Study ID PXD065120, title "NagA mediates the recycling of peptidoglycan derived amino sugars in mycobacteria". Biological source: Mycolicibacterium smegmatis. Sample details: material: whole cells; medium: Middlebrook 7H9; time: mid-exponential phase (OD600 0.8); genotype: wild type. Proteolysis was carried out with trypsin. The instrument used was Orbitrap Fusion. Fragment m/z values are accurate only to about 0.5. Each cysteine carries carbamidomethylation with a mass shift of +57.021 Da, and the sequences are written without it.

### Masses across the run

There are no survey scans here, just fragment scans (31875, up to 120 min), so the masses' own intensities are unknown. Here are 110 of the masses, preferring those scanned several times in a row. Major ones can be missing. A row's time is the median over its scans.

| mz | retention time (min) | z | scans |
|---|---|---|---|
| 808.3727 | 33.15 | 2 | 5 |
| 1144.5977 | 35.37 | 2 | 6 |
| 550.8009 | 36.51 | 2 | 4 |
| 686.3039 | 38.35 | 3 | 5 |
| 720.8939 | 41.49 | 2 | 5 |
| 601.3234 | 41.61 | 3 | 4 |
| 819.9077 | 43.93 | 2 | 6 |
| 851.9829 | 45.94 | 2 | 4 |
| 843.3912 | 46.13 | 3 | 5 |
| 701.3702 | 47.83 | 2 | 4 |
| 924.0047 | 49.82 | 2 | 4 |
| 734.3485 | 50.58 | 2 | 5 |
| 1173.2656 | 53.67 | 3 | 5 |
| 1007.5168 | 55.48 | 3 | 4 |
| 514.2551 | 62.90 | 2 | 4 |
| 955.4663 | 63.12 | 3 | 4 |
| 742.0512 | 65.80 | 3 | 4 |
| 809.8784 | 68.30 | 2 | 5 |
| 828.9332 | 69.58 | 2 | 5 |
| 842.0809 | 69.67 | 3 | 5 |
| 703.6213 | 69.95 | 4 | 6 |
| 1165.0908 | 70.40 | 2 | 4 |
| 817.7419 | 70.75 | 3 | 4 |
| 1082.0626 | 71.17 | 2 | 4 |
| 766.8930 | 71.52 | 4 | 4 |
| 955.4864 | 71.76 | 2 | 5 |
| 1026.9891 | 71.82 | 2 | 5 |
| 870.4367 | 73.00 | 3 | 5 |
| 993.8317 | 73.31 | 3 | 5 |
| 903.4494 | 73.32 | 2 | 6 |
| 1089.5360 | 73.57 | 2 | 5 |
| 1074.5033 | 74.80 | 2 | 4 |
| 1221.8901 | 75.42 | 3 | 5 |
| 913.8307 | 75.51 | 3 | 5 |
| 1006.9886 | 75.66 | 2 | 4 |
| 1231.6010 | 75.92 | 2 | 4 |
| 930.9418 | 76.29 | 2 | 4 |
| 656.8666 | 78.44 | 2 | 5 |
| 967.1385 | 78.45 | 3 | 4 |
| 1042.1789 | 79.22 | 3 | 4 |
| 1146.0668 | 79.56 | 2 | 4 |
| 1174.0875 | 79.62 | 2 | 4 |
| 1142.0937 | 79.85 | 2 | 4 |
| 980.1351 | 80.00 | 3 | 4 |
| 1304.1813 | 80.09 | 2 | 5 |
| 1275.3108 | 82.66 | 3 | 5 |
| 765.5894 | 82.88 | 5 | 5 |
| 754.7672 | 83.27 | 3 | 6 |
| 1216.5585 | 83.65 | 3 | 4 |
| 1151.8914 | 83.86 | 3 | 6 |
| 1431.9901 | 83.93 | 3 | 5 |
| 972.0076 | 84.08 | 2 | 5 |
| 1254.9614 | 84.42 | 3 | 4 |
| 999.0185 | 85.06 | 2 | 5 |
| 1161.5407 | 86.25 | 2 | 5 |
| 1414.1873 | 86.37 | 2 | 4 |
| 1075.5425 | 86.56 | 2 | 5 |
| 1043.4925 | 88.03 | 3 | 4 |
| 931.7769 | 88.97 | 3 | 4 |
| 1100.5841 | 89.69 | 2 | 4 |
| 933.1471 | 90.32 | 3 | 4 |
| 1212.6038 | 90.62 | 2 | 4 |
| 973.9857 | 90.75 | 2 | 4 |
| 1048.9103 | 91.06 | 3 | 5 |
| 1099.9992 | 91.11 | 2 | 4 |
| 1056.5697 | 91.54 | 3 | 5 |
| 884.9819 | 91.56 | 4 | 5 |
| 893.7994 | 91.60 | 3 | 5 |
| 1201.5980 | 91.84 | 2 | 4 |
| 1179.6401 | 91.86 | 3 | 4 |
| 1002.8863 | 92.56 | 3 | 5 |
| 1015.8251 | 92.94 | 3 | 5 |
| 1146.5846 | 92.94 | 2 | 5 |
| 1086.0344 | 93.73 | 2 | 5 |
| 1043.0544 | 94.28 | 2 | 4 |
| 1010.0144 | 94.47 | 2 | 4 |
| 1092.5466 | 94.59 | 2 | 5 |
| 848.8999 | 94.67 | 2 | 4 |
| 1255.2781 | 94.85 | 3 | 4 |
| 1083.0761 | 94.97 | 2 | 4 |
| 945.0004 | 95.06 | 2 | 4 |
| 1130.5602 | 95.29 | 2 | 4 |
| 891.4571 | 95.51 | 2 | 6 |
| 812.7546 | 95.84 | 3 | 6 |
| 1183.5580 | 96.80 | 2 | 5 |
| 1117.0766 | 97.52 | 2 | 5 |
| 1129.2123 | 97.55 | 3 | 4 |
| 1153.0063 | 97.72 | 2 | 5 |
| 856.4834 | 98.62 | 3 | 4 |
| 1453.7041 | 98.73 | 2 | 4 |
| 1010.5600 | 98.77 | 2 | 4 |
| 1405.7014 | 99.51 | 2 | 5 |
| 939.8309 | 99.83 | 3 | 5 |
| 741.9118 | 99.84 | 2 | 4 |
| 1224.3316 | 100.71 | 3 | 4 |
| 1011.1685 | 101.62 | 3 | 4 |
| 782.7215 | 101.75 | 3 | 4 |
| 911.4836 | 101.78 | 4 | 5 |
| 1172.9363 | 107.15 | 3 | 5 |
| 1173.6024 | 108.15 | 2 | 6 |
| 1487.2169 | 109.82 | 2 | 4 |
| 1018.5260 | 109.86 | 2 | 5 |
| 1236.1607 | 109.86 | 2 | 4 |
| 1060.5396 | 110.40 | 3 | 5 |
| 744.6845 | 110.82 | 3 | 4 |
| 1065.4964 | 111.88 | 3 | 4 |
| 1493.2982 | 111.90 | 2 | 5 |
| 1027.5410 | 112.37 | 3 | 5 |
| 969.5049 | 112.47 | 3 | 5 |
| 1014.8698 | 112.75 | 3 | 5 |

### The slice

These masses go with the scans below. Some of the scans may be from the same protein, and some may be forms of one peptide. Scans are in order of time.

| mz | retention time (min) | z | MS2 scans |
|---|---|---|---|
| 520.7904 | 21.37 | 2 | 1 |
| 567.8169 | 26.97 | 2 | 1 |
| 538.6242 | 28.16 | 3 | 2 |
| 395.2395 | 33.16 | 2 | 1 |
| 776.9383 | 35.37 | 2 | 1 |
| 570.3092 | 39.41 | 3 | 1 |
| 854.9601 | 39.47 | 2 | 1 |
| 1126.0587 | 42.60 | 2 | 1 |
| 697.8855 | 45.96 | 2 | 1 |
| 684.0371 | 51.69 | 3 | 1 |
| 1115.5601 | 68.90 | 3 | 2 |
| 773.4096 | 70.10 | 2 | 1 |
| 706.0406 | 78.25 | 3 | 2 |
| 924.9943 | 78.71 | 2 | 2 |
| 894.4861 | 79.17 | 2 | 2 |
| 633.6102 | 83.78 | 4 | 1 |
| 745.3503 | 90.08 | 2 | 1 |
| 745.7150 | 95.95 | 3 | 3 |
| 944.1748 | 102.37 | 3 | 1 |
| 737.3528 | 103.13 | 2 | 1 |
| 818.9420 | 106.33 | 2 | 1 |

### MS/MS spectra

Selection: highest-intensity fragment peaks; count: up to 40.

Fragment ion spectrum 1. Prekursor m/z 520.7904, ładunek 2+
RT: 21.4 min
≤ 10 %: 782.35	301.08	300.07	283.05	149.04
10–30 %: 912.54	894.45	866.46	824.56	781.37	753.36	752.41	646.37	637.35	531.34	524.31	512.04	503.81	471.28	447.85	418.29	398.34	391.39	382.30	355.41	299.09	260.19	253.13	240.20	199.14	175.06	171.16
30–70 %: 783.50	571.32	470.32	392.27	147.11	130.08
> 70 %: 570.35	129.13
Interpreted peaks:
129.13 → y1-H2O
147.11 → y1
240.20 → b2-H2O
260.19 → y2
391.39 → b7^2+
392.27 → y7^2+
418.29 → y4
447.85 → b8^2+ or y8-H2O^2+
512.04 → precursor-H2O^2+
531.34 → y5
646.37 → y6
781.37 → b7
782.35 → b7 13C
783.50 → y7
866.46 → a8
894.45 → b8
912.54 → y8
Sequence: KEHDLSALK (99%)

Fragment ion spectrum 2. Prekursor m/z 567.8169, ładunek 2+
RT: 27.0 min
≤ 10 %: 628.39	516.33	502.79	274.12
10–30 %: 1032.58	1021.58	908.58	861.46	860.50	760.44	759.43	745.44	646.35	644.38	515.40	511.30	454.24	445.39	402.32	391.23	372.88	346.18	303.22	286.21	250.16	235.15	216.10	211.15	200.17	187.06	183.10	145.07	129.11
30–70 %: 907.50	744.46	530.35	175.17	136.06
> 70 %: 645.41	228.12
Interpreted peaks:
136.06 → immonium Y
175.17 → y1
200.17 → a2
211.15 → b2-NH3
228.12 → b2
286.21 → y2-NH3
303.22 → y2
372.88 → y6^2+
391.23 → b3
402.32 → y3
445.39 → y7-H2O^2+
454.24 → y7^2+
511.30 → y8^2+
530.35 → y4
628.39 → y5-NH3
645.41 → y5
646.35 → y5 13C
744.46 → y6
745.44 → y6 13C
907.50 → y7
908.58 → y7 13C
1021.58 → y8
Sequence: LNYVDQVKR (99%)

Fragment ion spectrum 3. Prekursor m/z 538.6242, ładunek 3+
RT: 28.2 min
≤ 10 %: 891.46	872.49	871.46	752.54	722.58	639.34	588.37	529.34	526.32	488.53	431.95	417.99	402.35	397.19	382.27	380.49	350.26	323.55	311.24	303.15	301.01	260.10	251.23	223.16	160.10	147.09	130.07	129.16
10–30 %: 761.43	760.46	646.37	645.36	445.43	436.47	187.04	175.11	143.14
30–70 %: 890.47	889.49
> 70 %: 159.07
Interpreted peaks:
129.16 → y1-H2O
143.14 → a2
147.09 → y1
260.10 → y2
382.27 → b8^2+
397.19 → y3
431.95 → b9^2+
488.53 → b10^2+
526.32 → y4
639.34 → y5
722.58 → y13^2+
752.54 → y6
Sequence: GIM(+15.99)HGHGGVLIEHLK (99%)

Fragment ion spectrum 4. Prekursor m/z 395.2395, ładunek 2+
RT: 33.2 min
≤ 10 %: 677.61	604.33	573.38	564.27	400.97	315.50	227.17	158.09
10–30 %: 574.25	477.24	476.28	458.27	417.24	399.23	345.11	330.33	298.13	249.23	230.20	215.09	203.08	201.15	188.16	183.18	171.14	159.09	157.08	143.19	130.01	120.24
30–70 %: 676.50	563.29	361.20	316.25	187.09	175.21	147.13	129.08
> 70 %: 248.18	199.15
Interpreted peaks:
129.08 → y1-H2O
147.13 → y1
199.15 → a2
227.17 → b2
230.20 → y2-H2O
248.18 → y2
361.20 → y3
458.27 → y4-H2O
476.28 → y4
563.29 → y5
564.27 → y5 13C
676.50 → y6
677.61 → y6 13C
Sequence: LLSDITK (99%)

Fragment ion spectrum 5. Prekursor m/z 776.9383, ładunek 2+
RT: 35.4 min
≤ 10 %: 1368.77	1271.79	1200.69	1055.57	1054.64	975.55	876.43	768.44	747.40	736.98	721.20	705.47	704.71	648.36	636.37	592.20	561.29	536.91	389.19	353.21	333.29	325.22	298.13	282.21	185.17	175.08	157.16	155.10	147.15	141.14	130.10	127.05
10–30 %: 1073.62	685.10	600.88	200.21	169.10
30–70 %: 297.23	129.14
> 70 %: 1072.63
Interpreted peaks:
157.16 → a2 or y1-H2O
175.08 → y1
185.17 → b2
282.21 → b3
325.22 → a4
333.29 → y3
353.21 → b4
536.91 → y10^2+
600.88 → y11^2+
636.37 → y12^2+
648.36 → y6
685.10 → y13^2+
747.40 → y7
876.43 → y8
1054.64 → y10-H2O
1072.63 → y10
1200.69 → y11
1271.79 → y12
1368.77 → y13
Sequence: ALPAKPVEVSVEGTR (99%)

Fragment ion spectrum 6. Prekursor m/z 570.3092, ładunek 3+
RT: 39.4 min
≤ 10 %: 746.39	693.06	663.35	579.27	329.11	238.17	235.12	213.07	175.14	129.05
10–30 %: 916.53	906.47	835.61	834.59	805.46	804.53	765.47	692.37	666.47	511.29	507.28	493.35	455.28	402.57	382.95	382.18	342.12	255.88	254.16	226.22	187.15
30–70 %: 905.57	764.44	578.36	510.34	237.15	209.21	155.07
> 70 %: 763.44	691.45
Interpreted peaks:
175.14 → y1
209.21 → a2
237.15 → b2
255.88 → y4^2+
493.35 → y4-NH3
510.34 → y4
511.29 → y4 13C
578.36 → b5
579.27 → b5 13C
666.47 → y6
691.45 → b6
692.37 → b6 13C
763.44 → y7
764.44 → y7 13C
804.53 → b7
805.46 → b7 13C
834.59 → y8
835.61 → y8 13C
905.57 → y9
906.47 → y9 13C
Sequence: HVPDEIIAAPGVPHTR (99%)

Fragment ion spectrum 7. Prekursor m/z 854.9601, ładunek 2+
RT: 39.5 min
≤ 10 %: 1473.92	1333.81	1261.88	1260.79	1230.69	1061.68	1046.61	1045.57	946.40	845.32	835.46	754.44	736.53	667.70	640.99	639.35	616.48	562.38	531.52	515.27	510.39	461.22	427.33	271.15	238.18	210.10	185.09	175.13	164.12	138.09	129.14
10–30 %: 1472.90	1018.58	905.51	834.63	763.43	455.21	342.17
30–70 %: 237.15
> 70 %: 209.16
The same neutral mass as scan 6, in a different charge state and at about the same time. Shared peaks include that scan's b2, y1, y4, y7, y8 and y9.
Interpreted peaks:
175.13 → y1
209.16 → a2
237.15 → b2
510.39 → y4
763.43 → y7
834.63 → y8
835.46 → y8 13C
905.51 → y9
946.40 → b9
1018.58 → y10
1260.79 → y12
1261.88 → y12 13C
1472.90 → y14
1473.92 → y14 13C
Sequence: HVPDEIIAAPGVPHTR (99%)

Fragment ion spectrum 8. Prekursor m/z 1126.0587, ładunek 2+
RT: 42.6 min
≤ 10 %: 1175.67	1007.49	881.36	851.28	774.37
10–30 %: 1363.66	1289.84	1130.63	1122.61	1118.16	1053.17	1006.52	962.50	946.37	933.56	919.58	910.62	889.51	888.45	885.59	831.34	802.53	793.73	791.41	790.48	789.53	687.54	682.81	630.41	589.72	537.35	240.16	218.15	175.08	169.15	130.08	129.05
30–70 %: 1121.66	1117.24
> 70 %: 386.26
Interpreted peaks:
129.05 → y1-H2O
169.15 → b2
218.15 → y2
240.16 → a3
386.26 → y4
537.35 → b5
630.41 → y6
687.54 → b7-H2O or y7
774.37 → y8
831.34 → y9
888.45 → y10
889.51 → y10 13C
933.56 → b20^2+
1006.52 → b10
1007.49 → b10 13C
1053.17 → b23^2+
1117.24 → precursor-H2O^2+
1121.66 → b11
1122.61 → b11 13C
1130.63 → y13
1363.66 → b14
Sequence: PAVLRPAGEDDGANGGSGPFPAAK (99%)

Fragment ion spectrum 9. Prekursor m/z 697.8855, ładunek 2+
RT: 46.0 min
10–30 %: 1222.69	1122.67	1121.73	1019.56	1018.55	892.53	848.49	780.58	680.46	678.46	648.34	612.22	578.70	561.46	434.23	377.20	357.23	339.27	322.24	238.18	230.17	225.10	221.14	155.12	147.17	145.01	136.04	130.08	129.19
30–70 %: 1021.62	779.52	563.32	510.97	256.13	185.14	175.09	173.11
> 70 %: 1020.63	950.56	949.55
Interpreted peaks:
145.01 → a2
155.12 → b2-H2O
173.11 → b2
175.09 → y1
256.13 → b3-H2O
322.24 → y2
357.23 → b4-H2O
510.97 → y9^2+
561.46 → y10^2+
563.32 → y4
678.46 → y5
779.52 → y6
780.58 → y6 13C
892.53 → y7
949.55 → y8
950.56 → y8 13C
1020.63 → y9
1021.62 → y9 13C
1121.73 → y10
1122.67 → y10 13C
1222.69 → y11
Sequence: ATTTAGLTDLKFR (99%)

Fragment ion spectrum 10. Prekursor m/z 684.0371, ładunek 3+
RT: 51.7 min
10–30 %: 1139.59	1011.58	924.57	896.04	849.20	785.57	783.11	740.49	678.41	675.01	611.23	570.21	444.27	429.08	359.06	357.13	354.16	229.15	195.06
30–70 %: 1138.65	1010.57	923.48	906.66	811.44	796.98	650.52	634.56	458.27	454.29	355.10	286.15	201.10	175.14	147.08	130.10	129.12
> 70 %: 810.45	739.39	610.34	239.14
Interpreted peaks:
129.12 → y1-H2O
147.08 → y1
239.14 → b2
286.15 → y5^2+
354.16 → b3
458.27 → y4
634.56 → y12^2+
650.52 → y18^3+
678.41 → precursor-H2O^3+
783.11 → b7
796.98 → b15^2+
849.20 → y16^2+
896.04 → b17^2+
906.66 → y17^2+
Sequence: THDKADDIAALRDGLPTLK (90%)

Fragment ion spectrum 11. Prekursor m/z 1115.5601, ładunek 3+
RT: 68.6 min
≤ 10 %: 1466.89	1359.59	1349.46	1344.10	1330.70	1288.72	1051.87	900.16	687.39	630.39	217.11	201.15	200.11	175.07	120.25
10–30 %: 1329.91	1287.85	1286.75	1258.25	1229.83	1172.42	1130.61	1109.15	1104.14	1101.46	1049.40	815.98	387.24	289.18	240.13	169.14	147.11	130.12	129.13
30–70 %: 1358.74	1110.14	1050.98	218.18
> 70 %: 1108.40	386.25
Compared with scan 8, this peptide measures about 1093.56 Da heavier. Recurring here: that scan's y2, y4, y6 and y13.
Interpreted peaks:
120.25 → immonium F
129.13 → y1-H2O
147.11 → y1
200.11 → y2-H2O
201.15 → b2
218.18 → y2
289.18 → y3
386.25 → y4
630.39 → y6
687.39 → y7
815.98 → b15^2+
900.16 → b17^2+
1050.98 → b20^2+
1108.40 → b21^2+
1130.61 → y13
1172.42 → b23^2+
1329.91 → b27^2+
Sequence: VTFGFTTPSRPAVLRPAGEDDGANGGSGPFPAAK (90%)

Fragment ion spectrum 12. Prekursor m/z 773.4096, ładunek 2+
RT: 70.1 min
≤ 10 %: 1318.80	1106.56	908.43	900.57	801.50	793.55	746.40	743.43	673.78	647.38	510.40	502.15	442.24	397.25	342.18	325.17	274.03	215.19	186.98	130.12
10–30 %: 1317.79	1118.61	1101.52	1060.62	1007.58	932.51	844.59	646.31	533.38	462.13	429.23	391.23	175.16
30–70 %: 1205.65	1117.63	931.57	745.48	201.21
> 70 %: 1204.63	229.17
Interpreted peaks:
175.16 → y1
201.21 → a2
229.17 → b2
325.17 → b3-NH3
342.18 → b3
391.23 → y3
429.23 → b4
462.13 → y4
533.38 → y5
646.31 → y6
647.38 → y6 13C
745.48 → y7
746.40 → y7 13C
801.50 → b8
844.59 → y8
900.57 → b9
931.57 → y9
932.51 → y9 13C
1060.62 → y10
1117.63 → y11
1118.61 → y11 13C
1204.63 → y12
1205.65 → y12 13C
1317.79 → y13
1318.80 → y13 13C
Sequence: VEISGESVVLAATDR (99%)

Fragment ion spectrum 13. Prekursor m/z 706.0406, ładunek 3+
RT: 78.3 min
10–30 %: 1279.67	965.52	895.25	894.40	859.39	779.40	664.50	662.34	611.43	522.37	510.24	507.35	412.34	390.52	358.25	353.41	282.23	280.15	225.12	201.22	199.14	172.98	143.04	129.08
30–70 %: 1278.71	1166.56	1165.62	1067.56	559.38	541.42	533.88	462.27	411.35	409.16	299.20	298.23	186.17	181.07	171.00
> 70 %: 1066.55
Interpreted peaks:
129.08 → y1-H2O or y3-H2O^2+
186.17 → y2-H2O
280.15 → y5^2+
282.23 → b3-NH3
299.20 → b3
390.52 → y7^2+
533.88 → y10^2+
541.42 → b5
559.38 → y5
779.40 → y7
894.40 → y8
965.52 → y9
1066.55 → y10
1067.56 → y10 13C
1165.62 → y11
1166.56 → y11 13C
1278.71 → y12
1279.67 → y12 13C
Sequence: LGQLEPTVLVTADGYHFAGK (99%)

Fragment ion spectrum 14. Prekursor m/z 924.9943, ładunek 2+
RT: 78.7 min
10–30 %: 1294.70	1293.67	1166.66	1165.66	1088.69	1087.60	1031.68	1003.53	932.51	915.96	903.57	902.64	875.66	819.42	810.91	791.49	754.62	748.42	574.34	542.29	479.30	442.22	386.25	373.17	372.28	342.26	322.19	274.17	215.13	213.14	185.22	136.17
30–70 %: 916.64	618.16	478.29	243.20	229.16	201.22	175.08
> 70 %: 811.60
Against scan 12, the neutral mass is about 303.17 Da heavier. Recurring here: scan 12's b2, b3 and y1.
Interpreted peaks:
175.08 → y1
201.22 → a2
229.16 → b2
322.19 → y2
342.26 → b3
478.29 → y3
479.30 → y3 13C
574.34 → y10^2+
618.16 → y11^2+
748.42 → y6-NH3
754.62 → y14^2+
810.91 → y15^2+
819.42 → y7-NH3
875.66 → y16^2+
915.96 → precursor-H2O^2+
932.51 → y8-NH3
Sequence: VEISGESVVLAATDRFR (99%)

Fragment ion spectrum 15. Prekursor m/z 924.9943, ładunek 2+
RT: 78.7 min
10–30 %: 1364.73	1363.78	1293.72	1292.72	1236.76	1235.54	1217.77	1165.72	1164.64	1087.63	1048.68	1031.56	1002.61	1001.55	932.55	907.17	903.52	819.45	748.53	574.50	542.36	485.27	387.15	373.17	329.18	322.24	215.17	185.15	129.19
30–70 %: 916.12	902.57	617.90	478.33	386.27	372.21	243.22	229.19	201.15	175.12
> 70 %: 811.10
Same precursor as scan 14 and at about the same time. Recurring here: that scan's b2, y1, y2, y3, y10^2+, y11^2+ and y15^2+.
Interpreted peaks:
175.12 → y1
201.15 → a2
229.19 → b2
322.24 → y2
478.33 → y3
574.50 → y10^2+
617.90 → y11^2+
748.53 → y6-NH3
811.10 → y15^2+
819.45 → y7-NH3
916.12 → precursor-H2O^2+
932.55 → y8-NH3
1031.56 → y9-NH3
1048.68 → y9
1217.77 → y11-NH3
1363.78 → y12
Sequence: VEISGESVVLAATDRFR (99%)

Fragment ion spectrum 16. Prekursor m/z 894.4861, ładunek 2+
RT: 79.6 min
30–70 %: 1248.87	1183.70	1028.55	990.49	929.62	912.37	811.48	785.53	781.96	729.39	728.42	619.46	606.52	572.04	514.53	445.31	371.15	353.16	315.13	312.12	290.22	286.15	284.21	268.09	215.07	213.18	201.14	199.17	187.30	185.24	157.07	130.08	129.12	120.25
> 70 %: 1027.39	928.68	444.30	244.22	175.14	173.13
Interpreted peaks:
120.25 → immonium F
173.13 → b2
175.14 → y1
244.22 → b3
290.22 → y2
444.30 → y4
514.53 → y10^2+
606.52 → y12^2+
728.42 → y7
928.68 → y9
929.62 → y9 13C
Sequence: TAAFADALVSLGVKPGDR (99%)

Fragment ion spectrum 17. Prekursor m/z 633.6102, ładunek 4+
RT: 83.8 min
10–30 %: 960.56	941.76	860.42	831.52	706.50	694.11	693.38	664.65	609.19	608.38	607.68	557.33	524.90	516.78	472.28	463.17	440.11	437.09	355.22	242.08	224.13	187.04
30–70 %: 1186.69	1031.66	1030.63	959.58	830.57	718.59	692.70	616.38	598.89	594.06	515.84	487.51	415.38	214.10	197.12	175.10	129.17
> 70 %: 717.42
Interpreted peaks:
175.10 → y1
214.10 → a2
224.13 → b2-H2O
242.08 → b2
355.22 → b3
487.51 → y4
515.84 → y9^2+
594.06 → y11^2+
616.38 → y5
694.11 → y20^3+
717.42 → y6
718.59 → y6 13C
830.57 → y7
831.52 → y7 13C
959.58 → y8
960.56 → y8 13C
1030.63 → y9
1031.66 → y9 13C
1186.69 → y11
Sequence: QLLPAEHTAVATIGVAELTEAIKR (90%)

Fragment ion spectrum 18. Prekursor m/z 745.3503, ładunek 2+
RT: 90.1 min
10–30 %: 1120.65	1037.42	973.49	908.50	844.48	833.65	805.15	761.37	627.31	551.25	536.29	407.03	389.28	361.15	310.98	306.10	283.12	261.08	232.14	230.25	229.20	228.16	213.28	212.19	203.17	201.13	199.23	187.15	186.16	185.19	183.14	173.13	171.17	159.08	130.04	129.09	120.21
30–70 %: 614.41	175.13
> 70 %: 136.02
Interpreted peaks:
120.21 → immonium F
136.02 → immonium Y
159.08 → immonium W
175.13 → y1
306.10 → b3
361.15 → y2
614.41 → y5
761.37 → y6
908.50 → y7
973.49 → b8
1037.42 → y8
Sequence: AAYFEM(+15.99)FPGVWR (99%)

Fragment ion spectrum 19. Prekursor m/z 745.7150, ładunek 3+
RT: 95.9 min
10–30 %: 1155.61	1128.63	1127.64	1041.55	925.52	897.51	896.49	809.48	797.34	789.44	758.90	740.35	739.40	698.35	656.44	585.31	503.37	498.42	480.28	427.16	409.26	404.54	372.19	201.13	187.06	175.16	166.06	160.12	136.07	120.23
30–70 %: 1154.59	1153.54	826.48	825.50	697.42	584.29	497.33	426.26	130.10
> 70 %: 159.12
Interpreted peaks:
159.12 → immonium W
175.16 → y1
409.26 → y4-NH3
426.26 → y4
427.16 → y4 13C
480.28 → y5-NH3
497.33 → y5
498.42 → y5 13C
584.29 → y6
585.31 → y6 13C
697.42 → y7
698.35 → y7 13C
739.40 → b7
740.35 → b7 13C
825.50 → y8
896.49 → y9
897.51 → y9 13C
925.52 → b8
1153.54 → b10
1154.59 → b10 13C
Sequence: IGEARPDWLDWAQLSAPGPR (99%)

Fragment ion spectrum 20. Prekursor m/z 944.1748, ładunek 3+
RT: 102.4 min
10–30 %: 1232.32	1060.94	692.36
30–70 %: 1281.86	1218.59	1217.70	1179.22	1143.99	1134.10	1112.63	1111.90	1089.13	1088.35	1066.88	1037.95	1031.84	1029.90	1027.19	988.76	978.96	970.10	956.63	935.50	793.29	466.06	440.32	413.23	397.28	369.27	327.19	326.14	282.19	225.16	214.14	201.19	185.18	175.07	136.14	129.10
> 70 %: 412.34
Interpreted peaks:
136.14 → immonium Y
175.07 → y1
466.06 → b8^2+
988.76 → y8
1029.90 → b9
Sequence: TDRPAILYVAEGGAVTDISWKELLGR (60%); or something unlisted (40%)

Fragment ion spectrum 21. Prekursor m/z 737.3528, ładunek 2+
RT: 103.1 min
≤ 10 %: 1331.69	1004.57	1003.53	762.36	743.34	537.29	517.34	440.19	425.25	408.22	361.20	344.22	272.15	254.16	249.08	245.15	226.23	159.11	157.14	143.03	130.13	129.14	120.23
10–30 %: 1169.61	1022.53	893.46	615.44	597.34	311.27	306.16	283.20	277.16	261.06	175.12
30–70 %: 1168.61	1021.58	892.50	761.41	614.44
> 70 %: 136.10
Compared with scan 18, the neutral mass is about 15.99 Da lighter. Shared peaks include scan 18's b3, y1, y2, y5 and y6. Shifted by that mass: scan 18's y7 to 892.50, y8 to 1021.58.
Interpreted peaks:
120.23 → immonium F
136.10 → immonium Y
143.03 → b2
157.14 → y1-H2O
159.11 → immonium W
175.12 → y1
306.16 → b3
344.22 → y2-NH3
361.20 → y2
425.25 → a4
517.34 → y4
597.34 → y5-NH3
614.44 → y5
615.44 → y5 13C
761.41 → y6
762.36 → y6 13C
892.50 → y7
893.46 → y7 13C
1003.53 → y8-H2O
1021.58 → y8
1022.53 → y8 13C
1168.61 → y9
1169.61 → y9 13C
1331.69 → y10
Sequence: AAYFEMFPGVWR (99%)

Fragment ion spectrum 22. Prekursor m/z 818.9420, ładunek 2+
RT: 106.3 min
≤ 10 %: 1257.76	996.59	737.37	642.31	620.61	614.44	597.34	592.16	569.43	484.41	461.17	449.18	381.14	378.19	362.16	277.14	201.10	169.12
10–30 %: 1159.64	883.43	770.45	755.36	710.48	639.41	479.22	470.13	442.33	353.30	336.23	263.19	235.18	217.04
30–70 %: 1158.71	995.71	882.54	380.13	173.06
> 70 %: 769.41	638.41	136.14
Interpreted peaks:
136.14 → immonium Y
173.06 → y2
217.04 → b2
362.16 → b3-H2O
380.13 → b3
381.14 → b3 13C
442.33 → y4
461.17 → b4-H2O
479.22 → b4
614.44 → a5
638.41 → y6
639.41 → y6 13C
642.31 → b5
737.37 → b6-H2O
755.36 → b6
769.41 → y7
770.45 → y7 13C
882.54 → y8
883.43 → y8 13C
995.71 → y9
996.59 → y9 13C
1158.71 → y10
1159.64 → y10 13C
1257.76 → y11
Sequence: TDYVYLLMPVRLPG (99%)

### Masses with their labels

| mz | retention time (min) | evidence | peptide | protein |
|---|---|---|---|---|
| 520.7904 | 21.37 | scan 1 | KEHDLSALK | Acetoacetyl-CoA synthase (A0R511) |
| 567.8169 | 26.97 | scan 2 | LNYVDQVKR | Acetoacetyl-CoA synthase (A0R511) |
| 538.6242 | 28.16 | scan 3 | GIM(+15.99)HGHGGVLIEHLK | Acetoacetyl-CoA synthase (A0R511) |
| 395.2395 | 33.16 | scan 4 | LLSDITK | dnaN |
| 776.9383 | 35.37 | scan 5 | ALPAKPVEVSVEGTR | dnaN |
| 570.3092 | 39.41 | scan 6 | HVPDEIIAAPGVPHTR | Acetoacetyl-CoA synthase (A0R511) |
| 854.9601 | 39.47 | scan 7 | HVPDEIIAAPGVPHTR | Acetoacetyl-CoA synthase (A0R511) |
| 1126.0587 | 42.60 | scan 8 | PAVLRPAGEDDGANGGSGPFPAAK | dnaN |
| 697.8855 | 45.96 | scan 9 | ATTTAGLTDLKFR | dnaN |
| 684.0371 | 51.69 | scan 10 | THDKADDIAALRDGLPTLK | Acetoacetyl-CoA synthase (A0R511) |
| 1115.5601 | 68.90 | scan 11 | VTFGFTTPSRPAVLRPAGEDDGANGGSGPFPAAK | dnaN |
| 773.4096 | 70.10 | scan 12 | VEISGESVVLAATDR | dnaN |
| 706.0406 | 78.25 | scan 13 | LGQLEPTVLVTADGYHFAGK | Acetoacetyl-CoA synthase (A0R511) |
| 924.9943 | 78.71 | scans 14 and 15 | VEISGESVVLAATDRFR | dnaN |
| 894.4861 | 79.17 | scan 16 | TAAFADALVSLGVKPGDR | Acetoacetyl-CoA synthase (A0R511) |
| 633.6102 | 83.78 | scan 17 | QLLPAEHTAVATIGVAELTEAIKR | dnaN |
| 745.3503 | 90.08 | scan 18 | AAYFEM(+15.99)FPGVWR | Acetoacetyl-CoA synthase (A0R511) |
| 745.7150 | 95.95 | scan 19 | IGEARPDWLDWAQLSAPGPR | Acetoacetyl-CoA synthase (A0R511) |
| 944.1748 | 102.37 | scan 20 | TDRPAILYVAEGGAVTDISWKELLGR (uncertain) | Acetoacetyl-CoA synthase (A0R511), if the peptide is right |
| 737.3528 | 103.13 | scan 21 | AAYFEMFPGVWR | Acetoacetyl-CoA synthase (A0R511) |
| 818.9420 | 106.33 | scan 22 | TDYVYLLMPVRLPG | dnaN |

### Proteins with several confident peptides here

- Scans 1, 2, 3, 6, 7, 10, 13, 16, 18, 19 and 21: 9 peptides of Acetoacetyl-CoA synthase (MSMEG_6024, A0R511). These scans cover residues 84-92, 122-139, 180-218, 226-245, 272-286, 370-378, 482-493 and 587-602 of its 644 residues. Scan 20 may belong here too.
- Scans 4, 5, 8, 9, 11, 12, 14, 15, 17 and 22: 9 peptides of Beta sliding clamp (dnaN, A0QND6). These scans cover residues 2-14, 83-104, 167-183, 261-284 and 350-397 of its 397 residues.